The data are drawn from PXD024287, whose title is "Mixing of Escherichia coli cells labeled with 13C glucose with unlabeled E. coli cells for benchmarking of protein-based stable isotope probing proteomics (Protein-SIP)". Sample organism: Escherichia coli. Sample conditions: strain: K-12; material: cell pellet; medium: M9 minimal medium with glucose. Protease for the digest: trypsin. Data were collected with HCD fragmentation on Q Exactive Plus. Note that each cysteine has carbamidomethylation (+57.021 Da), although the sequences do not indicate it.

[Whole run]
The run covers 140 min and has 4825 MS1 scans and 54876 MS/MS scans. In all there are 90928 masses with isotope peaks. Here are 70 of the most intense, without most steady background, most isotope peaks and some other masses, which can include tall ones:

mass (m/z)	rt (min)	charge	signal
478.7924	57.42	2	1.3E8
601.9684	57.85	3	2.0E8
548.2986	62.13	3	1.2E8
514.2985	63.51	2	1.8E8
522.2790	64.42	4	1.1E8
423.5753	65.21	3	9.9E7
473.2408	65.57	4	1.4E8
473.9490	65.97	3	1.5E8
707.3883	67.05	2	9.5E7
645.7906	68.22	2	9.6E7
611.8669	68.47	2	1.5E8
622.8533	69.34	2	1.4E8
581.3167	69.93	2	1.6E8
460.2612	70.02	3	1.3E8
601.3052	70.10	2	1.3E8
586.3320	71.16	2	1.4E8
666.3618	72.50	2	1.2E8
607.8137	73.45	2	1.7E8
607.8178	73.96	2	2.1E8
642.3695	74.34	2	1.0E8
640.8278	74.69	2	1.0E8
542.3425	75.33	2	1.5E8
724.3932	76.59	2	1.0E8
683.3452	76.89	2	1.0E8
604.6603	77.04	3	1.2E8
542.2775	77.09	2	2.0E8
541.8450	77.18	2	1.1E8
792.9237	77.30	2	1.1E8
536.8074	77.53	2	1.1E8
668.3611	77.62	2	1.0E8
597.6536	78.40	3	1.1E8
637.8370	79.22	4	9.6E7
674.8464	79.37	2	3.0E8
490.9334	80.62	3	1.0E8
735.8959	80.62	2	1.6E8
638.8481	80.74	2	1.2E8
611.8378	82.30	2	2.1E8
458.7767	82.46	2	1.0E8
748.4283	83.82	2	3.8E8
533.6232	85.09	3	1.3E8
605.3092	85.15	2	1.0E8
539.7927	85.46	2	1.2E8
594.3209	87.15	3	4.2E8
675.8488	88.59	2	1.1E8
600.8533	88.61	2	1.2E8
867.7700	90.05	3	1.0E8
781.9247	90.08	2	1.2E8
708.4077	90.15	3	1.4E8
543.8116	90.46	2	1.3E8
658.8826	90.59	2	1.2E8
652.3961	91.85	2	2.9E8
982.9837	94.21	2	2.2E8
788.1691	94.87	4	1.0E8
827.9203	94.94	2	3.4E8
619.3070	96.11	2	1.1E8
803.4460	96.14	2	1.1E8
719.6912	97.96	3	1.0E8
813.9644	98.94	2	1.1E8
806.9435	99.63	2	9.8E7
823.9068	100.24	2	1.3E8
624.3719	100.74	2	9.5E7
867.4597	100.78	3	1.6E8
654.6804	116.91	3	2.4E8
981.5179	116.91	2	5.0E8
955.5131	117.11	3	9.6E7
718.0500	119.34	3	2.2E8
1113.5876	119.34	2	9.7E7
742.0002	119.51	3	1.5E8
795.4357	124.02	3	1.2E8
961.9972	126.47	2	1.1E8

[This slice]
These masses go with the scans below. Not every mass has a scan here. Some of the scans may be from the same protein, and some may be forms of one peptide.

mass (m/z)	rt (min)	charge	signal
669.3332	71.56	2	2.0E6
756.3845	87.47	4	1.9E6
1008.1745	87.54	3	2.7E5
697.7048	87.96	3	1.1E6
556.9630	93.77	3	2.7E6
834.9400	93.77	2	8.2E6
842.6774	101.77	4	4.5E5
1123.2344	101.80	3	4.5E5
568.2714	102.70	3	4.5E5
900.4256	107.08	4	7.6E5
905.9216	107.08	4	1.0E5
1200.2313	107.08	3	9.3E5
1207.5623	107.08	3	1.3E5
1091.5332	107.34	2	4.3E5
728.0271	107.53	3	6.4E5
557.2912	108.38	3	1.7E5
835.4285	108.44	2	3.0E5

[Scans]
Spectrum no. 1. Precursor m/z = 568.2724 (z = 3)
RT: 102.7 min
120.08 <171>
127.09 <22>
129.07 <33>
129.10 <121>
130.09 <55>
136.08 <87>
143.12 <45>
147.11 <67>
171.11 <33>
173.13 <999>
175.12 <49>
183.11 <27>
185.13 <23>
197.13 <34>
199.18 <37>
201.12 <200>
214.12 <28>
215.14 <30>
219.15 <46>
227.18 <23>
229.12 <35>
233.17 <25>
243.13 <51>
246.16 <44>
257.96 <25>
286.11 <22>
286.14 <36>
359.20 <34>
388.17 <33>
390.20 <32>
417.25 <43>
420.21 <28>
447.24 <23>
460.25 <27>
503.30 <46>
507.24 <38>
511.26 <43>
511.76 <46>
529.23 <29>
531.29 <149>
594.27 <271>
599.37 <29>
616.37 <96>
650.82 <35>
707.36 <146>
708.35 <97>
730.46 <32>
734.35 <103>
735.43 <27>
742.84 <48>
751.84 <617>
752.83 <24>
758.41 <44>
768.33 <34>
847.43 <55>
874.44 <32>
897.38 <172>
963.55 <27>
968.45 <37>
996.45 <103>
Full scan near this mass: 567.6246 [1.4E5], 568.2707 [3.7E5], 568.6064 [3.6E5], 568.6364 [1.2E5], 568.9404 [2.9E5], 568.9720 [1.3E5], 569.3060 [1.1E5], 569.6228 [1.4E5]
Proposed peptides: {"SLSDTLEEVLSSSGEK, carrying a sodium ion in place of a proton (+21.982 Da) at an undetermined site": "90%"}
Annotated peaks:
120.08 <171> <none>
127.09 <22> <none>
129.07 <33> <none>
129.10 <121> <y_1-H2O>
130.09 <55> <y_1-NH3>
136.08 <87> <none>
143.12 <45> <none>
147.11 <67> <y_1>
171.11 <33> <none>
173.13 <999> <a_2>
175.12 <49> <none>
183.11 <27> <b_2-H2O>
185.13 <23> <none>
197.13 <34> <internal-TL-H2O>
199.18 <37> <none>
201.12 <200> <b_2>
214.12 <28> <none>
215.14 <30> <internal-TL>
219.15 <46> <none>
227.18 <23> <none>
229.12 <35> <internal-EV>
233.17 <25> <none>
243.13 <51> <none>
246.16 <44> <none>
257.96 <25> <none>
286.11 <22> <none>
286.14 <36> <none>
359.20 <34> <none>
388.17 <33> <none>
390.20 <32> <none>
417.25 <43> <none>
420.21 <28> <y_4>
447.24 <23> <none>
460.25 <27> <none>
503.30 <46> <none>
507.24 <38> <y_5>
511.26 <43> <none>
511.76 <46> <none>
529.23 <29> <none>
531.29 <149> <none>
594.27 <271> <y_6>
599.37 <29> <none>
616.37 <96> <none>
650.82 <35> <y_12(2+)>
707.36 <146> <y_7>
708.35 <97> <none>
730.46 <32> <none>
734.35 <103> <none>
735.43 <27> <none>
742.84 <48> <y_14-H2O(2+)>
751.84 <617> <y_14(2+)>
752.83 <24> <none>
758.41 <44> <none>
768.33 <34> <b_7>
847.43 <55> <none>
874.44 <32> <none>
897.38 <172> <b_8>
963.55 <27> <none>
968.45 <37> <a_9>
996.45 <103> <b_9>

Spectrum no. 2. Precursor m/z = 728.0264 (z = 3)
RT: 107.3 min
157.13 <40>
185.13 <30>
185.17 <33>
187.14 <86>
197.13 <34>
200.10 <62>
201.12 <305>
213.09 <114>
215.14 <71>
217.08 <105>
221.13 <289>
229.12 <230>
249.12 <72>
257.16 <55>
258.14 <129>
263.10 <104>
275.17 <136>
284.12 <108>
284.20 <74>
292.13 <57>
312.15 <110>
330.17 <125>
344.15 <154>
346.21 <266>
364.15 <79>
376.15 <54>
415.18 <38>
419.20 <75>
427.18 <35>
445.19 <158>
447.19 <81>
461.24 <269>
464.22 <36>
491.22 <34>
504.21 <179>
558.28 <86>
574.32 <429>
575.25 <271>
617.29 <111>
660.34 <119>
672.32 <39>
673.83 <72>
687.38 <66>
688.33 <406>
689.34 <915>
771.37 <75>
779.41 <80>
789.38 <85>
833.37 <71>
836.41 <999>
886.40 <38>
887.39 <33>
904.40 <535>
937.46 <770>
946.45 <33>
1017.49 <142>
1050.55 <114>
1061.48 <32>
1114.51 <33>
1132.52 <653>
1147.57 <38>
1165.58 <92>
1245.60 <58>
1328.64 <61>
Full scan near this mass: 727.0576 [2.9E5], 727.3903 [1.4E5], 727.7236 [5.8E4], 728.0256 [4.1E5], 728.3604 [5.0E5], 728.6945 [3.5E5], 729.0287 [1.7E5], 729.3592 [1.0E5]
Proposed peptides: {"APDYQITDIDLTFDLDAQK": "98%"}
Annotated peaks:
157.13 <40> <none>
185.13 <30> <none>
185.17 <33> <none>
187.14 <86> <internal-IT-CO>
197.13 <34> <internal-IT-H2O>
200.10 <62> <internal-AQ>
201.12 <305> <internal-DI-CO>
213.09 <114> <internal-PD>
215.14 <71> <internal-IT>
217.08 <105> <internal-TD>
221.13 <289> <internal-TF-CO>
229.12 <230> <internal-DI>
249.12 <72> <internal-TF>
257.16 <55> <y_2-H2O>
258.14 <129> <y_2-NH3>
263.10 <104> <internal-FD>
275.17 <136> <y_2>
284.12 <108> <b_3>
284.20 <74> <none>
292.13 <57> <internal-YQ>
312.15 <110> <internal-ITD-H2O>
330.17 <125> <internal-ITD>
344.15 <154> <internal-DID>
346.21 <266> <y_3>
364.15 <79> <internal-TFD>
376.15 <54> <internal-PDY>
415.18 <38> <internal-DLDA>
419.20 <75> <none>
427.18 <35> <none>
445.19 <158> <internal-TDID>
447.19 <81> <b_4>
461.24 <269> <y_4>
464.22 <36> <none>
491.22 <34> <internal-FDLD>
504.21 <179> <internal-PDYQ>
558.28 <86> <none>
574.32 <429> <y_5>
575.25 <271> <b_5>
617.29 <111> <internal-PDYQI>
660.34 <119> <a_6>
672.32 <39> <y_6-NH3>
673.83 <72> <none>
687.38 <66> <none>
688.33 <406> <b_6>
689.34 <915> <y_6>
771.37 <75> <b_7-H2O>
779.41 <80> <none>
789.38 <85> <b_7>
833.37 <71> <none>
836.41 <999> <y_7>
886.40 <38> <b_8-H2O>
887.39 <33> <b_8-NH3>
904.40 <535> <b_8>
937.46 <770> <y_8>
946.45 <33> <none>
1017.49 <142> <b_9>
1050.55 <114> <y_9>
1061.48 <32> <none>
1114.51 <33> <b_10-H2O>
1132.52 <653> <b_10>
1147.57 <38> <y_10-H2O>
1165.58 <92> <y_10>
1245.60 <58> <b_11>
1328.64 <61> <b_12-H2O>

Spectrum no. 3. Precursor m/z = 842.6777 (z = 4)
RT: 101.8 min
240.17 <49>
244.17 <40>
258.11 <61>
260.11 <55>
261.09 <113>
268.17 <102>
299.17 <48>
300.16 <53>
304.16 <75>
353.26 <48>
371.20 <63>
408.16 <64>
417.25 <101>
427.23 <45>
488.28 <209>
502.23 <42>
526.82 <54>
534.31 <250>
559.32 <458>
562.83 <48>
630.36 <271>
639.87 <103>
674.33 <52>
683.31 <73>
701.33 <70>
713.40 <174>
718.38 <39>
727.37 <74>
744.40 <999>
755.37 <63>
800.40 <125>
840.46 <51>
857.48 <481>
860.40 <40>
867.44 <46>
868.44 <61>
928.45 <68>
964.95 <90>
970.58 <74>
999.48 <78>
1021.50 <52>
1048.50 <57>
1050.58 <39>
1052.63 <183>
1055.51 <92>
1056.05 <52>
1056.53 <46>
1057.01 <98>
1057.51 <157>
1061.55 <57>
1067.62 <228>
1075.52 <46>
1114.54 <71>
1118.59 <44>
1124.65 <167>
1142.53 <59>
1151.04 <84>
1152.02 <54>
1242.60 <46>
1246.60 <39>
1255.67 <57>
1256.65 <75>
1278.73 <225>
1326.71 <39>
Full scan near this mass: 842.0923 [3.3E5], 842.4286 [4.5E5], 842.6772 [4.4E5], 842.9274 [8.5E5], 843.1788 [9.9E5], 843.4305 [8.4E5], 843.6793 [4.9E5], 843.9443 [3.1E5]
Proposed peptides: {"LGEAMQAVQFGNPAERNDIAMGPLINAAALER": "99%"}
Annotated peaks:
240.17 <49> <none>
244.17 <40> <none>
258.11 <61> <internal-GEA>
260.11 <55> <internal-MQ>
261.09 <113> <none>
268.17 <102> <internal-GPL>
299.17 <48> <internal-QAV>
300.16 <53> <b_3>
304.16 <75> <y_2>
353.26 <48> <none>
371.20 <63> <b_4>
408.16 <64> <none>
417.25 <101> <y_3>
427.23 <45> <internal-QAVQ>
488.28 <209> <y_4>
502.23 <42> <b_5>
526.82 <54> <none>
534.31 <250> <y_10(2+)>
559.32 <458> <y_5>
562.83 <48> <y_11(2+)>
630.36 <271> <y_6>
639.87 <103> <none>
674.33 <52> <none>
683.31 <73> <b_7-H2O>
701.33 <70> <b_7>
713.40 <174> <none>
718.38 <39> <none>
727.37 <74> <y_7-NH3>
744.40 <999> <y_7>
755.37 <63> <none>
800.40 <125> <b_8>
840.46 <51> <y_8-NH3>
857.48 <481> <y_8>
860.40 <40> <none>
867.44 <46> <none>
868.44 <61> <none>
928.45 <68> <b_9>
964.95 <90> <b_18(2+)>
970.58 <74> <y_9>
999.48 <78> <none>
1021.50 <52> <b_19(2+)>
1048.50 <57> <b_20-NH3(2+)>
1050.58 <39> <y_10-NH3>
1052.63 <183> <none>
1055.51 <92> <none>
1056.05 <52> <none>
1056.53 <46> <none>
1057.01 <98> <b_20(2+)>
1057.51 <157> <b_10-H2O>
1061.55 <57> <y_20(2+)>
1067.62 <228> <y_10>
1075.52 <46> <b_10>
1114.54 <71> <b_11-H2O>
1118.59 <44> <y_21(2+)>
1124.65 <167> <y_11>
1142.53 <59> <b_22-NH3(2+)>
1151.04 <84> <b_22(2+)>
1152.02 <54> <none>
1242.60 <46> <none>
1246.60 <39> <b_12>
1255.67 <57> <y_12>
1256.65 <75> <none>
1278.73 <225> <none>
1326.71 <39> <y_13>

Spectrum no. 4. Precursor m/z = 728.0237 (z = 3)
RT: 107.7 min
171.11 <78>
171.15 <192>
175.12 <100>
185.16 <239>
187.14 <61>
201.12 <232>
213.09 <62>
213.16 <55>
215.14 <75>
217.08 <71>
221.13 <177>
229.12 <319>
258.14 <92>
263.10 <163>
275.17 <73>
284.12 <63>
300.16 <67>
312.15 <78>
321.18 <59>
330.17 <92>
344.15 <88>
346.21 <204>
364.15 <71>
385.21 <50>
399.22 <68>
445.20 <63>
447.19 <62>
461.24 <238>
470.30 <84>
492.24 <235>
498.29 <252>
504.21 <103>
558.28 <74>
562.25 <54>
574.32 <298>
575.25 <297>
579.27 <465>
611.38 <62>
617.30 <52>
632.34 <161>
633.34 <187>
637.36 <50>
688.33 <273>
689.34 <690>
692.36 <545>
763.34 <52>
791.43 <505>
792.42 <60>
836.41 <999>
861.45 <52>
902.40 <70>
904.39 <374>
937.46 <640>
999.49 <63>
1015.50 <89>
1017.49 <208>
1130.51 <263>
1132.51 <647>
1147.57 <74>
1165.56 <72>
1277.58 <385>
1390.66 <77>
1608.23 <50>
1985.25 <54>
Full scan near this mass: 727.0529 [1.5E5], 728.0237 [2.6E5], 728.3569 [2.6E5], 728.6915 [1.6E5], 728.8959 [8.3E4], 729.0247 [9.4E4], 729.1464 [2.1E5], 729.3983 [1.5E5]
The same precursor as scan 2 and at about the same time. The peaks in common include scan 2's b_10, y_2, y_3, y_4, y_5, y_6, y_7 and y_8.
Proposed peptides: {"APDYQITDIDLTFDLDAQK": "99%"}
Annotated peaks:
171.11 <78> <none>
171.15 <192> <none>
175.12 <100> <none>
185.16 <239> <none>
187.14 <61> <internal-IT-CO>
201.12 <232> <internal-DI-CO>
213.09 <62> <internal-PD>
213.16 <55> <none>
215.14 <75> <internal-IT>
217.08 <71> <internal-TD>
221.13 <177> <none>
229.12 <319> <internal-DI>
258.14 <92> <y_2-NH3>
263.10 <163> <internal-FD>
275.17 <73> <y_2>
284.12 <63> <b_3>
300.16 <67> <internal-LDA>
312.15 <78> <internal-ITD-H2O>
321.18 <59> <none>
330.17 <92> <internal-ITD>
344.15 <88> <internal-DID>
346.21 <204> <y_3>
364.15 <71> <internal-TFD>
385.21 <50> <none>
399.22 <68> <none>
445.20 <63> <internal-TDID>
447.19 <62> <b_4>
461.24 <238> <y_4>
470.30 <84> <none>
492.24 <235> <none>
498.29 <252> <none>
504.21 <103> <internal-PDYQ>
558.28 <74> <none>
562.25 <54> <none>
574.32 <298> <y_5>
575.25 <297> <b_5>
579.27 <465> <none>
611.38 <62> <none>
617.30 <52> <internal-PDYQI>
632.34 <161> <none>
633.34 <187> <none>
637.36 <50> <none>
688.33 <273> <b_6>
689.34 <690> <y_6>
692.36 <545> <none>
763.34 <52> <none>
791.43 <505> <none>
792.42 <60> <none>
836.41 <999> <y_7>
861.45 <52> <none>
902.40 <70> <none>
904.39 <374> <none>
937.46 <640> <y_8>
999.49 <63> <b_9-H2O>
1015.50 <89> <none>
1017.49 <208> <b_9>
1130.51 <263> <none>
1132.51 <647> <b_10>
1147.57 <74> <y_10-H2O>
1165.56 <72> <none>
1277.58 <385> <none>
1390.66 <77> <none>
1608.23 <50> <none>
1985.25 <54> <none>

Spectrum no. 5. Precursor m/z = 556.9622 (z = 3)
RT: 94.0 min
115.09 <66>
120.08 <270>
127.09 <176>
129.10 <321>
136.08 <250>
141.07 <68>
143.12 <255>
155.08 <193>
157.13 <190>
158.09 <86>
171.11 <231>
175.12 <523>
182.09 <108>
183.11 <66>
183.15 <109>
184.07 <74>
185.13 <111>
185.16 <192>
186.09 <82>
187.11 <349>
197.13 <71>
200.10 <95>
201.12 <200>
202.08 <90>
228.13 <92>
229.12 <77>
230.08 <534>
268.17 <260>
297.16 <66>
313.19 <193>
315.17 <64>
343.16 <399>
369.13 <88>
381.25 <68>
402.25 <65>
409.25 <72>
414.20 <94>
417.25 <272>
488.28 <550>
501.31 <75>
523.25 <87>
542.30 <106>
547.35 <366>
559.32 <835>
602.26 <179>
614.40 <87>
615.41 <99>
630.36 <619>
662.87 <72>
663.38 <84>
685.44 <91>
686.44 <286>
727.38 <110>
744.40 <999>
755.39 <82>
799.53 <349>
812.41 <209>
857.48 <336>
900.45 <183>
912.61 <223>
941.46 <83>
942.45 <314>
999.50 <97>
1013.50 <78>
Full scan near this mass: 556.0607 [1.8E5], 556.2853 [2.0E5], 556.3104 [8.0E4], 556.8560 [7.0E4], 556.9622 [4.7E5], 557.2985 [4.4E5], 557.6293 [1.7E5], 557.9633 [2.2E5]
Compared with scan 3, the neutral mass is about 1698.82 Da lighter. Recurring here: that scan's y_3, y_4, y_5, y_6, y_7 and y_8.
Proposed peptides: {"NDIAMGPLINAAALER": "99%"}
Annotated peaks:
115.09 <66> <none>
120.08 <270> <none>
127.09 <176> <internal-GP-CO>
129.10 <321> <none>
136.08 <250> <none>
141.07 <68> <none>
143.12 <255> <none>
155.08 <193> <internal-GP>
157.13 <190> <internal-IA-CO>
158.09 <86> <y_1-NH3>
171.11 <231> <none>
175.12 <523> <y_1>
182.09 <108> <none>
183.11 <66> <none>
183.15 <109> <none>
184.07 <74> <none>
185.13 <111> <internal-IA>
185.16 <192> <none>
186.09 <82> <internal-NA>
187.11 <349> <none>
197.13 <71> <none>
200.10 <95> <none>
201.12 <200> <internal-DI-CO>
202.08 <90> <a_2>
228.13 <92> <internal-IN>
229.12 <77> <internal-DI>
230.08 <534> <b_2>
268.17 <260> <internal-GPL>
297.16 <66> <none>
313.19 <193> <none>
315.17 <64> <a_3>
343.16 <399> <b_3>
369.13 <88> <none>
381.25 <68> <internal-GPLI>
402.25 <65> <none>
409.25 <72> <none>
414.20 <94> <b_4>
417.25 <272> <y_3>
488.28 <550> <y_4>
501.31 <75> <none>
523.25 <87> <none>
542.30 <106> <none>
547.35 <366> <none>
559.32 <835> <y_5>
602.26 <179> <b_6>
614.40 <87> <none>
615.41 <99> <none>
630.36 <619> <y_6>
662.87 <72> <none>
663.38 <84> <none>
685.44 <91> <none>
686.44 <286> <none>
727.38 <110> <y_7-NH3>
744.40 <999> <y_7>
755.39 <82> <none>
799.53 <349> <none>
812.41 <209> <none>
857.48 <336> <y_8>
900.45 <183> <none>
912.61 <223> <none>
941.46 <83> <none>
942.45 <314> <none>
999.50 <97> <none>
1013.50 <78> <none>

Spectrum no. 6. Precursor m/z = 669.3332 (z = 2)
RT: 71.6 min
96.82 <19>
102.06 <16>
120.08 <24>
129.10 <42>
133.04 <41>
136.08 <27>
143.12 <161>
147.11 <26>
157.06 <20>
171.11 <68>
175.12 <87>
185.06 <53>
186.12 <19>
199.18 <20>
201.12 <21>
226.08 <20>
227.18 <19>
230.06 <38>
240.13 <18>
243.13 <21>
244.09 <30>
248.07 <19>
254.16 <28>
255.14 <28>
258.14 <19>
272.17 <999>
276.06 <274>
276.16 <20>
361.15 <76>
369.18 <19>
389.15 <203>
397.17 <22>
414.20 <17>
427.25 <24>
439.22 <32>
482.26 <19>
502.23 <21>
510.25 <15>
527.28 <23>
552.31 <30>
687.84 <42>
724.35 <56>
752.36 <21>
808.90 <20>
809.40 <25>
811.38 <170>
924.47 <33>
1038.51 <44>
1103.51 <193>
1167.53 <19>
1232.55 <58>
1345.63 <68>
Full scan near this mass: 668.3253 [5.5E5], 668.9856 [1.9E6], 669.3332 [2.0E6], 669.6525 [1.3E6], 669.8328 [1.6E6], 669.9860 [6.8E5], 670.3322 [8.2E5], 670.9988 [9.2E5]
Proposed peptides: {"GLENLSGDLYEK": "99%"}
Annotated peaks:
96.82 <19> <none>
102.06 <16> <immonium E>
120.08 <24> <none>
129.10 <42> <y_1-H2O>
133.04 <41> <none>
136.08 <27> <immonium Y>
143.12 <161> <a_2>
147.11 <26> <y_1>
157.06 <20> <none>
171.11 <68> <b_2>
175.12 <87> <none>
185.06 <53> <none>
186.12 <19> <none>
199.18 <20> <none>
201.12 <21> <none>
226.08 <20> <none>
227.18 <19> <none>
230.06 <38> <none>
240.13 <18> <none>
243.13 <21> <none>
244.09 <30> <none>
248.07 <19> <none>
254.16 <28> <none>
255.14 <28> <none>
258.14 <19> <y_2-H2O>
272.17 <999> <none>
276.06 <274> <none>
276.16 <20> <y_2>
361.15 <76> <none>
369.18 <19> <none>
389.15 <203> <none>
397.17 <22> <b_4-NH3>
414.20 <17> <b_4>
427.25 <24> <none>
439.22 <32> <y_3>
482.26 <19> <none>
502.23 <21> <none>
510.25 <15> <b_5-NH3>
527.28 <23> <b_5>
552.31 <30> <y_4>
687.84 <42> <none>
724.35 <56> <y_6>
752.36 <21> <none>
808.90 <20> <none>
809.40 <25> <none>
811.38 <170> <y_7>
924.47 <33> <y_8>
1038.51 <44> <y_9>
1103.51 <193> <none>
1167.53 <19> <none>
1232.55 <58> <none>
1345.63 <68> <none>

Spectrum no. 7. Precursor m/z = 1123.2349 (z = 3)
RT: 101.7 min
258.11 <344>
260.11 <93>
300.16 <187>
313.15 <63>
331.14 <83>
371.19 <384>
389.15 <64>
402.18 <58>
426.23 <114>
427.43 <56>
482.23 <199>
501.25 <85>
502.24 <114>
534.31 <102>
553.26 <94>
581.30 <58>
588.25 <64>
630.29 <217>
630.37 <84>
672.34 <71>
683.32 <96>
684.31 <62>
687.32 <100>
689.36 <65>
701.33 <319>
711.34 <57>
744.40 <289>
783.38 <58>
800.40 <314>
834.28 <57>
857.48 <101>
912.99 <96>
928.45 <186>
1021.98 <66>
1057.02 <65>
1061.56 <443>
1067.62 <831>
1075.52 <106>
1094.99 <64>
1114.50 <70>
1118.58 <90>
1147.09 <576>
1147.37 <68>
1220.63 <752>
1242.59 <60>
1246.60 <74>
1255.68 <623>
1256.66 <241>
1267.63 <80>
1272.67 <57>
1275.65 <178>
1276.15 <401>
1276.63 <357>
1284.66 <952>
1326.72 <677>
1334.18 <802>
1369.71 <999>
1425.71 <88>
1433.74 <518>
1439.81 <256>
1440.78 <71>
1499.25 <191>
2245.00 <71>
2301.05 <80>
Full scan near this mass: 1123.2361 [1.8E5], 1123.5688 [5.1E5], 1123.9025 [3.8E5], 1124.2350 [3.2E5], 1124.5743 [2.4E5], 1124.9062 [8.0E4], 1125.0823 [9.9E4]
The same neutral mass as scan 3, at another charge and at about the same time. The peaks in common include scan 3's y_7, y_8, y_10, y_10(2+), y_12, y_13, y_20(2+) and y_21(2+).
Proposed peptides: {"LGEAMQAVQFGNPAERNDIAMGPLINAAALER": "99%"}
Annotated peaks:
258.11 <344> <internal-GEA>
260.11 <93> <internal-MQ>
300.16 <187> <b_3>
313.15 <63> <none>
331.14 <83> <internal-AMQ>
371.19 <384> <b_4>
389.15 <64> <internal-GEAM>
402.18 <58> <internal-AMQA>
426.23 <114> <none>
427.43 <56> <none>
482.23 <199> <none>
501.25 <85> <none>
502.24 <114> <b_5>
534.31 <102> <y_10(2+)>
553.26 <94> <none>
581.30 <58> <none>
588.25 <64> <none>
630.29 <217> <b_6>
630.37 <84> <none>
672.34 <71> <none>
683.32 <96> <b_7-H2O>
684.31 <62> <b_7-NH3>
687.32 <100> <none>
689.36 <65> <none>
701.33 <319> <b_7>
711.34 <57> <none>
744.40 <289> <y_7>
783.38 <58> <b_8-NH3>
800.40 <314> <b_8>
834.28 <57> <none>
857.48 <101> <y_8>
912.99 <96> <y_17(2+)>
928.45 <186> <b_9>
1021.98 <66> <none>
1057.02 <65> <b_20(2+)>
1061.56 <443> <y_20(2+)>
1067.62 <831> <y_10>
1075.52 <106> <b_10>
1094.99 <64> <none>
1114.50 <70> <none>
1118.58 <90> <y_21(2+)>
1147.09 <576> <y_22(2+)>
1147.37 <68> <none>
1220.63 <752> <y_23(2+)>
1242.59 <60> <none>
1246.60 <74> <b_12>
1255.68 <623> <y_12>
1256.66 <241> <none>
1267.63 <80> <none>
1272.67 <57> <none>
1275.65 <178> <y_24-H2O(2+)>
1276.15 <401> <y_24-NH3(2+)>
1276.63 <357> <none>
1284.66 <952> <y_24(2+)>
1326.72 <677> <y_13>
1334.18 <802> <y_25(2+)>
1369.71 <999> <y_26(2+)>
1425.71 <88> <none>
1433.74 <518> <y_27(2+)>
1439.81 <256> <y_14>
1440.78 <71> <none>
1499.25 <191> <y_28(2+)>
2245.00 <71> <none>
2301.05 <80> <b_22>

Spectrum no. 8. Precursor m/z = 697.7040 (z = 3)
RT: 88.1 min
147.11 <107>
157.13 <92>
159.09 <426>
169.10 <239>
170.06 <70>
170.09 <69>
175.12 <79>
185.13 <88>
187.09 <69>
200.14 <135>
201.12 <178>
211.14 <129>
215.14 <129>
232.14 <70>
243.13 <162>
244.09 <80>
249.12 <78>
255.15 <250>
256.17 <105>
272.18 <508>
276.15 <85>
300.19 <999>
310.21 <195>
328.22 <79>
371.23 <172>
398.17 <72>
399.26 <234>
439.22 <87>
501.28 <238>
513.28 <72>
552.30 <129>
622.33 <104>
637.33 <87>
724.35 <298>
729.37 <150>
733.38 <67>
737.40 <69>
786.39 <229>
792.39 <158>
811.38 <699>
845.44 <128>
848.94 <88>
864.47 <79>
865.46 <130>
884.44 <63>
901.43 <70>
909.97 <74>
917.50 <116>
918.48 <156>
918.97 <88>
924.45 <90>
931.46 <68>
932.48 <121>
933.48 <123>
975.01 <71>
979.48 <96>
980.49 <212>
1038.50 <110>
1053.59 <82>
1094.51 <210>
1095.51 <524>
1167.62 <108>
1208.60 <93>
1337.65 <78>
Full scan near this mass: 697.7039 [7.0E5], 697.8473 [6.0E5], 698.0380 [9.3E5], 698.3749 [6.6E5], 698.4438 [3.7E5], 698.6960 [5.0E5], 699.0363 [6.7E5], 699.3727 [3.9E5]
Against scan 6, the neutral mass is about 753.44 Da heavier. Shared peaks include scan 6's y_1, y_2, y_3, y_4, y_6, y_7 and y_9. Moved by the same mass: that scan's b_4 to 1167.62 (b_11 here).
Proposed peptides: {"AALEQLKGLENLSGDLYEK": "99%"}
Annotated peaks:
147.11 <107> <y_1>
157.13 <92> <none>
159.09 <426> <none>
169.10 <239> <none>
170.06 <70> <none>
170.09 <69> <none>
175.12 <79> <none>
185.13 <88> <none>
187.09 <69> <none>
200.14 <135> <none>
201.12 <178> <none>
211.14 <129> <none>
215.14 <129> <none>
232.14 <70> <none>
243.13 <162> <none>
244.09 <80> <none>
249.12 <78> <none>
255.15 <250> <none>
256.17 <105> <b_3>
272.18 <508> <none>
276.15 <85> <y_2>
300.19 <999> <none>
310.21 <195> <none>
328.22 <79> <none>
371.23 <172> <none>
398.17 <72> <none>
399.26 <234> <none>
439.22 <87> <y_3>
501.28 <238> <none>
513.28 <72> <none>
552.30 <129> <y_4>
622.33 <104> <none>
637.33 <87> <none>
724.35 <298> <y_6>
729.37 <150> <none>
733.38 <67> <y_13(2+)>
737.40 <69> <none>
786.39 <229> <none>
792.39 <158> <none>
811.38 <699> <y_7>
845.44 <128> <y_15-NH3(2+)>
848.94 <88> <none>
864.47 <79> <none>
865.46 <130> <none>
884.44 <63> <none>
901.43 <70> <none>
909.97 <74> <y_16-NH3(2+)>
917.50 <116> <none>
918.48 <156> <y_16(2+)>
918.97 <88> <none>
924.45 <90> <none>
931.46 <68> <none>
932.48 <121> <none>
933.48 <123> <none>
975.01 <71> <y_17(2+)>
979.48 <96> <none>
980.49 <212> <none>
1038.50 <110> <y_9>
1053.59 <82> <b_10>
1094.51 <210> <none>
1095.51 <524> <none>
1167.62 <108> <b_11>
1208.60 <93> <none>
1337.65 <78> <y_12>

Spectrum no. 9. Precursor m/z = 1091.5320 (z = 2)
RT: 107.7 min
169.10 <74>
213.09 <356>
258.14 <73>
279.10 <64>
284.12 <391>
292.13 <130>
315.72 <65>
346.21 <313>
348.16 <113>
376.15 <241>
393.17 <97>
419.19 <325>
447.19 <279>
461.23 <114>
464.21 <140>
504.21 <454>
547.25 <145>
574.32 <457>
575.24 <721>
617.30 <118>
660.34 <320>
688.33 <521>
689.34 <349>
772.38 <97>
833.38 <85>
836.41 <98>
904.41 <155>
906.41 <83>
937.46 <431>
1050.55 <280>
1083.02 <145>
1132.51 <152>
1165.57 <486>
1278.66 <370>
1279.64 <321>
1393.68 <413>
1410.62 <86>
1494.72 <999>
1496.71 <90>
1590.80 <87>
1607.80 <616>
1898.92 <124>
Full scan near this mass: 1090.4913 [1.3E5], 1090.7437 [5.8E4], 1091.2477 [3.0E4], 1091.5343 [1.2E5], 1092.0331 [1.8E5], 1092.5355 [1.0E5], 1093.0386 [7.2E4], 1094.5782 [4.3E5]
The same neutral mass as scan 4, at another charge and at about the same time. The peaks in common include scan 4's b_6, b_10, y_3, y_4, y_5, y_6, y_7 and y_8.
Proposed peptides: {"APDYQITDIDLTFDLDAQK": "99%"}
Annotated peaks:
169.10 <74> <b_2>
213.09 <356> <internal-PD>
258.14 <73> <y_2-NH3>
279.10 <64> <internal-DY>
284.12 <391> <b_3>
292.13 <130> <internal-YQ>
315.72 <65> <none>
346.21 <313> <y_3>
348.16 <113> <none>
376.15 <241> <internal-PDY>
393.17 <97> <none>
419.19 <325> <a_4>
447.19 <279> <b_4>
461.23 <114> <y_4>
464.21 <140> <none>
504.21 <454> <internal-PDYQ>
547.25 <145> <a_5>
574.32 <457> <y_5>
575.24 <721> <b_5>
617.30 <118> <none>
660.34 <320> <a_6>
688.33 <521> <b_6>
689.34 <349> <y_6>
772.38 <97> <none>
833.38 <85> <none>
836.41 <98> <y_7>
904.41 <155> <b_8>
906.41 <83> <none>
937.46 <431> <y_8>
1050.55 <280> <y_9>
1083.02 <145> <precursor-NH3(2+)>
1132.51 <152> <b_10>
1165.57 <486> <y_10>
1278.66 <370> <y_11>
1279.64 <321> <none>
1393.68 <413> <y_12>
1410.62 <86> <none>
1494.72 <999> <y_13>
1496.71 <90> <none>
1590.80 <87> <y_14-NH3>
1607.80 <616> <y_14>
1898.92 <124> <y_16>

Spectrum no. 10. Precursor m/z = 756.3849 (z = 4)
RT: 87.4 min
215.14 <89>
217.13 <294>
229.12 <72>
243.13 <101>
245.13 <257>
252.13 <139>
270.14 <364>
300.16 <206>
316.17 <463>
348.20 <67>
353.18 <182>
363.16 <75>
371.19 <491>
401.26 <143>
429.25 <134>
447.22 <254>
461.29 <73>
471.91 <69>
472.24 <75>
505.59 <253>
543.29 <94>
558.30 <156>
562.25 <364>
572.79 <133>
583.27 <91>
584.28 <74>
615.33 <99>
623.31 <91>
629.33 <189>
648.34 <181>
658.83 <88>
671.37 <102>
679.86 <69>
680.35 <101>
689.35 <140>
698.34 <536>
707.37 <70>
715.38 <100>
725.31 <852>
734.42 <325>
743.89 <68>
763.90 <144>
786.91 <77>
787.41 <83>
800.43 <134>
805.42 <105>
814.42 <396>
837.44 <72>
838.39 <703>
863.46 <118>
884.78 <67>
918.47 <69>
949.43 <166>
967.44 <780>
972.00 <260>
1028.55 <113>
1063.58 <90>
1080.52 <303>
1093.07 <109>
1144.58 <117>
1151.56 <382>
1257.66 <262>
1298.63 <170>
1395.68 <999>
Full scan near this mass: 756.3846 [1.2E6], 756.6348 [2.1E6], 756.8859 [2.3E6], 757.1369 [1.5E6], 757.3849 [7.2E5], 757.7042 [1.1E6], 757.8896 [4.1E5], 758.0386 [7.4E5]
Proposed peptides: {"TPATPDQAEKQPLHIPFAIELYDNEGK": "99%"}
Annotated peaks:
215.14 <89> <internal-IE-CO>
217.13 <294> <internal-PF-CO>
229.12 <72> <none>
243.13 <101> <internal-IE>
245.13 <257> <internal-PF>
252.13 <139> <b_3-H2O>
270.14 <364> <b_3>
300.16 <206> <none>
316.17 <463> <internal-PFA>
348.20 <67> <internal-PLH>
353.18 <182> <b_4-H2O>
363.16 <75> <y_6(2+)>
371.19 <491> <b_4>
401.26 <143> <none>
429.25 <134> <internal-IPFA>
447.22 <254> <y_4>
461.29 <73> <internal-PLHI>
471.91 <69> <none>
472.24 <75> <none>
505.59 <253> <b_14(3+)>
543.29 <94> <b_15(3+)>
558.30 <156> <internal-PFAIE>
562.25 <364> <y_5>
572.79 <133> <none>
583.27 <91> <b_6>
584.28 <74> <b_11(2+)>
615.33 <99> <none>
623.31 <91> <none>
629.33 <189> <none>
648.34 <181> <b_18(3+)>
658.83 <88> <none>
671.37 <102> <internal-PFAIEL>
679.86 <69> <none>
680.35 <101> <b_13-H2O(2+)>
689.35 <140> <b_13(2+)>
698.34 <536> <y_12(2+)>
707.37 <70> <none>
715.38 <100> <none>
725.31 <852> <y_6>
734.42 <325> <none>
743.89 <68> <none>
763.90 <144> <none>
786.91 <77> <none>
787.41 <83> <none>
800.43 <134> <none>
805.42 <105> <b_15-H2O(2+)>
814.42 <396> <b_15(2+)>
837.44 <72> <none>
838.39 <703> <y_7>
863.46 <118> <none>
884.78 <67> <y_23(3+)>
918.47 <69> <none>
949.43 <166> <y_8-H2O>
967.44 <780> <y_8>
972.00 <260> <b_18(2+)>
1028.55 <113> <b_19(2+)>
1063.58 <90> <none>
1080.52 <303> <y_9>
1093.07 <109> <b_20(2+)>
1144.58 <117> <none>
1151.56 <382> <y_10>
1257.66 <262> <none>
1298.63 <170> <y_11>
1395.68 <999> <y_12>
Another precursor seems to contribute: DLAVSSGSACTSASLEPSYVLR (3+), giving b_2 229.12, b_3 300.16, y_6 734.42, y_7 863.46, y_9 1063.58

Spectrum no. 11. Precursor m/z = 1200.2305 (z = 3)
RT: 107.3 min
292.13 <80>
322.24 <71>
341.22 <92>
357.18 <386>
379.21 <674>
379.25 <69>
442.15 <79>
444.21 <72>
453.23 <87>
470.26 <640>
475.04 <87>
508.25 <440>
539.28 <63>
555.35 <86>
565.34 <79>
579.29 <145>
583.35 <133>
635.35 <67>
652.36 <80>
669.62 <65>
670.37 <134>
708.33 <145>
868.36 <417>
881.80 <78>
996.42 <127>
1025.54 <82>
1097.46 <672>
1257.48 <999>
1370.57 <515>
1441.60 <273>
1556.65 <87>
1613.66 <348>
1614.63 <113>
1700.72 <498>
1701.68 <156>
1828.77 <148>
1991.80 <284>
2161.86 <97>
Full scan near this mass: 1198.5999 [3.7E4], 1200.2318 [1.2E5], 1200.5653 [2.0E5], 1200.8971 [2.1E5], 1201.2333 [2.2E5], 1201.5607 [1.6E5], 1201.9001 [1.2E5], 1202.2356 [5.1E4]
Proposed peptides: {"IINEISPAANTALEGLYQSGDALCTQCEAEGFR": "99%"}
Annotated peaks:
292.13 <80> <internal-YQ>
322.24 <71> <none>
341.22 <92> <b_3>
357.18 <386> <internal-INE>
379.21 <674> <y_3>
379.25 <69> <none>
442.15 <79> <none>
444.21 <72> <internal-NEIS>
453.23 <87> <b_4-NH3>
470.26 <640> <b_4>
475.04 <87> <none>
508.25 <440> <y_4>
539.28 <63> <none>
555.35 <86> <a_5>
565.34 <79> <b_5-H2O>
579.29 <145> <y_5>
583.35 <133> <b_5>
635.35 <67> <none>
652.36 <80> <b_6-H2O>
669.62 <65> <none>
670.37 <134> <b_6>
708.33 <145> <y_6>
868.36 <417> <y_7>
881.80 <78> <none>
996.42 <127> <y_8>
1025.54 <82> <none>
1097.46 <672> <y_9>
1257.48 <999> <y_10>
1370.57 <515> <y_11>
1441.60 <273> <y_12>
1556.65 <87> <y_13>
1613.66 <348> <y_14>
1614.63 <113> <none>
1700.72 <498> <y_15>
1701.68 <156> <none>
1828.77 <148> <y_16>
1991.80 <284> <y_17>
2161.86 <97> <none>

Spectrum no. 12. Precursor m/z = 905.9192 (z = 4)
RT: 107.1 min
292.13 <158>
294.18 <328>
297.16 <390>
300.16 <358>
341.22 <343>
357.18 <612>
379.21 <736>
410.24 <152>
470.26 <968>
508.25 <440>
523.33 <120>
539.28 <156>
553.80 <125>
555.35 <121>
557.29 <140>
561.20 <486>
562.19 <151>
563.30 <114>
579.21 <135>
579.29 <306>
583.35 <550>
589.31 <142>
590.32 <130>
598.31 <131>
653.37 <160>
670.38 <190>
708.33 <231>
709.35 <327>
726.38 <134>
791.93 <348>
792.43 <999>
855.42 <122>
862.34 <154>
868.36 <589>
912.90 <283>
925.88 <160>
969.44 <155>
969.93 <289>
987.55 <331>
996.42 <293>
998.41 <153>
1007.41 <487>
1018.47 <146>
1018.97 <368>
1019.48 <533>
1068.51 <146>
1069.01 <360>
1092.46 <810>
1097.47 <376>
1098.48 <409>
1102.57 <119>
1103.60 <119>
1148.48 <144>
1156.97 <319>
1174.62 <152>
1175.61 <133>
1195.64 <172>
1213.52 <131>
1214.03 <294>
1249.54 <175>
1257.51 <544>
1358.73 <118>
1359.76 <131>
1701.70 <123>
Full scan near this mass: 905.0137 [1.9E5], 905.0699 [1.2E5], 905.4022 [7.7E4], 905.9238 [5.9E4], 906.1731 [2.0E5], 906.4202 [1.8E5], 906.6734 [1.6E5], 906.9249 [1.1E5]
Relative to scan 11, the neutral mass is about 21.98 Da heavier. Shared peaks include scan 11's y_3, y_4, y_5, y_6, y_7, y_8, y_9 and y_10.
Proposed peptides: {"IINEISPAANTALEGLYQSGDALCTQCEAEGFR and a sodium ion in place of a proton (+21.982 Da), position not fixed by the fragments": "90%"}
Annotated peaks:
292.13 <158> <internal-YQ>
294.18 <328> <none>
297.16 <390> <none>
300.16 <358> <internal-LEG>
341.22 <343> <b_3>
357.18 <612> <internal-INE>
379.21 <736> <y_3>
410.24 <152> <none>
470.26 <968> <b_4>
508.25 <440> <y_4>
523.33 <120> <none>
539.28 <156> <none>
553.80 <125> <none>
555.35 <121> <a_5>
557.29 <140> <none>
561.20 <486> <none>
562.19 <151> <none>
563.30 <114> <none>
579.21 <135> <none>
579.29 <306> <y_5>
583.35 <550> <b_5>
589.31 <142> <none>
590.32 <130> <none>
598.31 <131> <none>
653.37 <160> <none>
670.38 <190> <b_6>
708.33 <231> <y_6>
709.35 <327> <none>
726.38 <134> <none>
791.93 <348> <none>
792.43 <999> <none>
855.42 <122> <none>
862.34 <154> <none>
868.36 <589> <y_7>
912.90 <283> <none>
925.88 <160> <y_16(2+)>
969.44 <155> <none>
969.93 <289> <none>
987.55 <331> <none>
996.42 <293> <y_8>
998.41 <153> <y_17-H2O(2+)>
1007.41 <487> <y_17(2+)>
1018.47 <146> <none>
1018.97 <368> <none>
1019.48 <533> <none>
1068.51 <146> <none>
1069.01 <360> <none>
1092.46 <810> <y_19(2+)>
1097.47 <376> <y_9>
1098.48 <409> <y_9 M+1>
1102.57 <119> <none>
1103.60 <119> <none>
1148.48 <144> <y_20-NH3(2+)>
1156.97 <319> <y_20(2+)>
1174.62 <152> <none>
1175.61 <133> <none>
1195.64 <172> <b_12>
1213.52 <131> <y_21(2+)>
1214.03 <294> <y_21(2+) M+1>
1249.54 <175> <none>
1257.51 <544> <y_10>
1358.73 <118> <none>
1359.76 <131> <none>
1701.70 <123> <none>

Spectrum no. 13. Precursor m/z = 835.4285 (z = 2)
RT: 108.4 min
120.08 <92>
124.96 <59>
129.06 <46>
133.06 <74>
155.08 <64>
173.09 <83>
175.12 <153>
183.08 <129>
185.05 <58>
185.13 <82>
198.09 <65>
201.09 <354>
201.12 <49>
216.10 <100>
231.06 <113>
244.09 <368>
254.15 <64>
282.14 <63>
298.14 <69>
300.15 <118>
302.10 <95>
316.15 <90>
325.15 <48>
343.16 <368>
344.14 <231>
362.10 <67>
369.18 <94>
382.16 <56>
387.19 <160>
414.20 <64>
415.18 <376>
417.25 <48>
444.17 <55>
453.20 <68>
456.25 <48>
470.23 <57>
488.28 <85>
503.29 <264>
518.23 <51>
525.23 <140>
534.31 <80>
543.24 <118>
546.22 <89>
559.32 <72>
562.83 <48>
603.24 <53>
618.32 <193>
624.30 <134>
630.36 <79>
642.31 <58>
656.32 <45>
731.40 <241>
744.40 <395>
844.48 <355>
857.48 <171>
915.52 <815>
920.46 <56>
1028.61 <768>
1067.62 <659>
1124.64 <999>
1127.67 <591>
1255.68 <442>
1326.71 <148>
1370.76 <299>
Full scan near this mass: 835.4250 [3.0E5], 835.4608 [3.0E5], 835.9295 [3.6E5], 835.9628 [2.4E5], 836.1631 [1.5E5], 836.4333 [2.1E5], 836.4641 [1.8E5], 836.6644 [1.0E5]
Compared with scan 5, this peptide measures about 0.98 Da heavier. The peaks in common include that scan's y_1, y_3, y_4, y_5, y_6, y_7 and y_8. Shifted by that mass: scan 5's b_2 to 231.06, b_3 to 344.14, b_4 to 415.18, b_6 to 603.24.
Proposed peptides: {"N[+0.9840]DIAMGPLINAAALER": "98%"}
Annotated peaks:
120.08 <92> <none>
124.96 <59> <none>
129.06 <46> <none>
133.06 <74> <none>
155.08 <64> <none>
173.09 <83> <none>
175.12 <153> <y_1>
183.08 <129> <none>
185.05 <58> <none>
185.13 <82> <none>
198.09 <65> <none>
201.09 <354> <none>
201.12 <49> <none>
216.10 <100> <none>
231.06 <113> <b_2>
244.09 <368> <none>
254.15 <64> <none>
282.14 <63> <none>
298.14 <69> <none>
300.15 <118> <internal-DIA>
302.10 <95> <none>
316.15 <90> <a_3>
325.15 <48> <none>
343.16 <368> <none>
344.14 <231> <b_3>
362.10 <67> <none>
369.18 <94> <none>
382.16 <56> <none>
387.19 <160> <a_4>
414.20 <64> <none>
415.18 <376> <b_4>
417.25 <48> <y_3>
444.17 <55> <none>
453.20 <68> <none>
456.25 <48> <none>
470.23 <57> <none>
488.28 <85> <y_4>
503.29 <264> <none>
518.23 <51> <a_5>
525.23 <140> <none>
534.31 <80> <y_10(2+)>
543.24 <118> <none>
546.22 <89> <b_5>
559.32 <72> <y_5>
562.83 <48> <y_11(2+)>
603.24 <53> <b_6>
618.32 <193> <none>
624.30 <134> <none>
630.36 <79> <y_6>
642.31 <58> <none>
656.32 <45> <none>
731.40 <241> <none>
744.40 <395> <y_7>
844.48 <355> <none>
857.48 <171> <y_8>
915.52 <815> <none>
920.46 <56> <none>
1028.61 <768> <none>
1067.62 <659> <y_10>
1124.64 <999> <y_11>
1127.67 <591> <none>
1255.68 <442> <y_12>
1326.71 <148> <y_13>
1370.76 <299> <none>

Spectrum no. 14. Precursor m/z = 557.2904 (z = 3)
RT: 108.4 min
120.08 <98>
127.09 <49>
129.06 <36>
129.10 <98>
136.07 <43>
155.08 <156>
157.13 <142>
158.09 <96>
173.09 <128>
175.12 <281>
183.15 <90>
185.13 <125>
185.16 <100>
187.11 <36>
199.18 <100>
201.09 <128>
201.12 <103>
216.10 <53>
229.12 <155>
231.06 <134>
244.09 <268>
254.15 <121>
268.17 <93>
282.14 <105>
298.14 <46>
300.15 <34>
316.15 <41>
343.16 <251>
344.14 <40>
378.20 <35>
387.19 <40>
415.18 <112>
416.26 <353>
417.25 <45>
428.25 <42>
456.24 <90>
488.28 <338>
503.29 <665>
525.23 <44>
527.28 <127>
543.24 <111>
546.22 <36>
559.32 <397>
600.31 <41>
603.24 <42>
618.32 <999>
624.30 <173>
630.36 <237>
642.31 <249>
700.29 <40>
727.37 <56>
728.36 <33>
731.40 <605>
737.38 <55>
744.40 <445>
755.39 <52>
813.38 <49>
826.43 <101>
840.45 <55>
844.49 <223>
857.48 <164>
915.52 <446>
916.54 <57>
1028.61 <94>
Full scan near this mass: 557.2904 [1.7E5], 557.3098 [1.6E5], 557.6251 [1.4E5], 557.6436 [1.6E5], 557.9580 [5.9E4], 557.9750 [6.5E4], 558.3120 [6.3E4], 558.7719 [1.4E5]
The same neutral mass as scan 13, at another charge and at about the same time. Shared peaks include scan 13's b_6, y_1, y_3, y_4, y_5, y_6, y_7 and y_8.
Proposed peptides: {"N[+0.9840]DIAMGPLINAAALER": "98%"}
Annotated peaks:
120.08 <98> <none>
127.09 <49> <none>
129.06 <36> <none>
129.10 <98> <none>
136.07 <43> <none>
155.08 <156> <none>
157.13 <142> <none>
158.09 <96> <y_1-NH3>
173.09 <128> <none>
175.12 <281> <y_1>
183.15 <90> <none>
185.13 <125> <none>
185.16 <100> <none>
187.11 <36> <none>
199.18 <100> <none>
201.09 <128> <none>
201.12 <103> <none>
216.10 <53> <none>
229.12 <155> <none>
231.06 <134> <b_2>
244.09 <268> <none>
254.15 <121> <none>
268.17 <93> <internal-GPL>
282.14 <105> <none>
298.14 <46> <none>
300.15 <34> <internal-DIA>
316.15 <41> <a_3>
343.16 <251> <none>
344.14 <40> <b_3>
378.20 <35> <none>
387.19 <40> <a_4>
415.18 <112> <b_4>
416.26 <353> <none>
417.25 <45> <y_3>
428.25 <42> <none>
456.24 <90> <none>
488.28 <338> <y_4>
503.29 <665> <none>
525.23 <44> <none>
527.28 <127> <none>
543.24 <111> <none>
546.22 <36> <b_5>
559.32 <397> <y_5>
600.31 <41> <none>
603.24 <42> <b_6>
618.32 <999> <none>
624.30 <173> <none>
630.36 <237> <y_6>
642.31 <249> <none>
700.29 <40> <b_7>
727.37 <56> <y_7-NH3>
728.36 <33> <none>
731.40 <605> <none>
737.38 <55> <none>
744.40 <445> <y_7>
755.39 <52> <none>
813.38 <49> <b_8>
826.43 <101> <none>
840.45 <55> <y_8-NH3>
844.49 <223> <none>
857.48 <164> <y_8>
915.52 <446> <none>
916.54 <57> <none>
1028.61 <94> <none>

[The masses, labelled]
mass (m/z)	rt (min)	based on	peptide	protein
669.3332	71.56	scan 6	GLENLSGDLYEK	pepN
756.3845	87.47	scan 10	TPATPDQAEKQPLHIPFAIELYDNEGK	pepN
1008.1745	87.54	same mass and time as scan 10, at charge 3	TPATPDQAEKQPLHIPFAIELYDNEGK	pepN
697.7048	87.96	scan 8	AALEQLKGLENLSGDLYEK	pepN
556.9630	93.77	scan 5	NDIAMGPLINAAALER	aldA
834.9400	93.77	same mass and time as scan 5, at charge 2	NDIAMGPLINAAALER	aldA
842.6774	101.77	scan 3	LGEAMQAVQFGNPAERNDIAMGPLINAAALER	aldA
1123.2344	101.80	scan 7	LGEAMQAVQFGNPAERNDIAMGPLINAAALER	aldA
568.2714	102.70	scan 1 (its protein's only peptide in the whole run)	SLSDTLEEVLSSSGEK + a sodium ion in place of a proton (+21.982 Da) (site open)	yqjD (rests on one peptide)
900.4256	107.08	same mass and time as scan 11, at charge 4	IINEISPAANTALEGLYQSGDALCTQCEAEGFR	pepN
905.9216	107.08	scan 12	IINEISPAANTALEGLYQSGDALCTQCEAEGFR + a sodium ion in place of a proton (+21.982 Da) (site open)	pepN
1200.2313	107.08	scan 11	IINEISPAANTALEGLYQSGDALCTQCEAEGFR	pepN
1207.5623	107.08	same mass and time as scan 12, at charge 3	IINEISPAANTALEGLYQSGDALCTQCEAEGFR, carrying a sodium ion in place of a proton (+21.982 Da) at an undetermined site	pepN
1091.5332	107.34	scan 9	APDYQITDIDLTFDLDAQK	pepN
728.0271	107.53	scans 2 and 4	APDYQITDIDLTFDLDAQK	pepN
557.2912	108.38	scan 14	N[+0.9840]DIAMGPLINAAALER	aldA
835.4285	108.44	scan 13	N[+0.9840]DIAMGPLINAAALER	aldA

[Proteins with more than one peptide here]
- Scans 2, 4, 6, 8, 9, 10, 11 and 12: 5 peptides of Aminopeptidase N (pepN, P04825). These scans cover residues 15-33, 94-126, 469-495 and 846-864 of its 870 residues.
- Scans 3, 5, 7, 13 and 14: 2 peptides of Lactaldehyde dehydrogenase (aldA, P25553). These scans cover residues 305-336 of its 479 residues.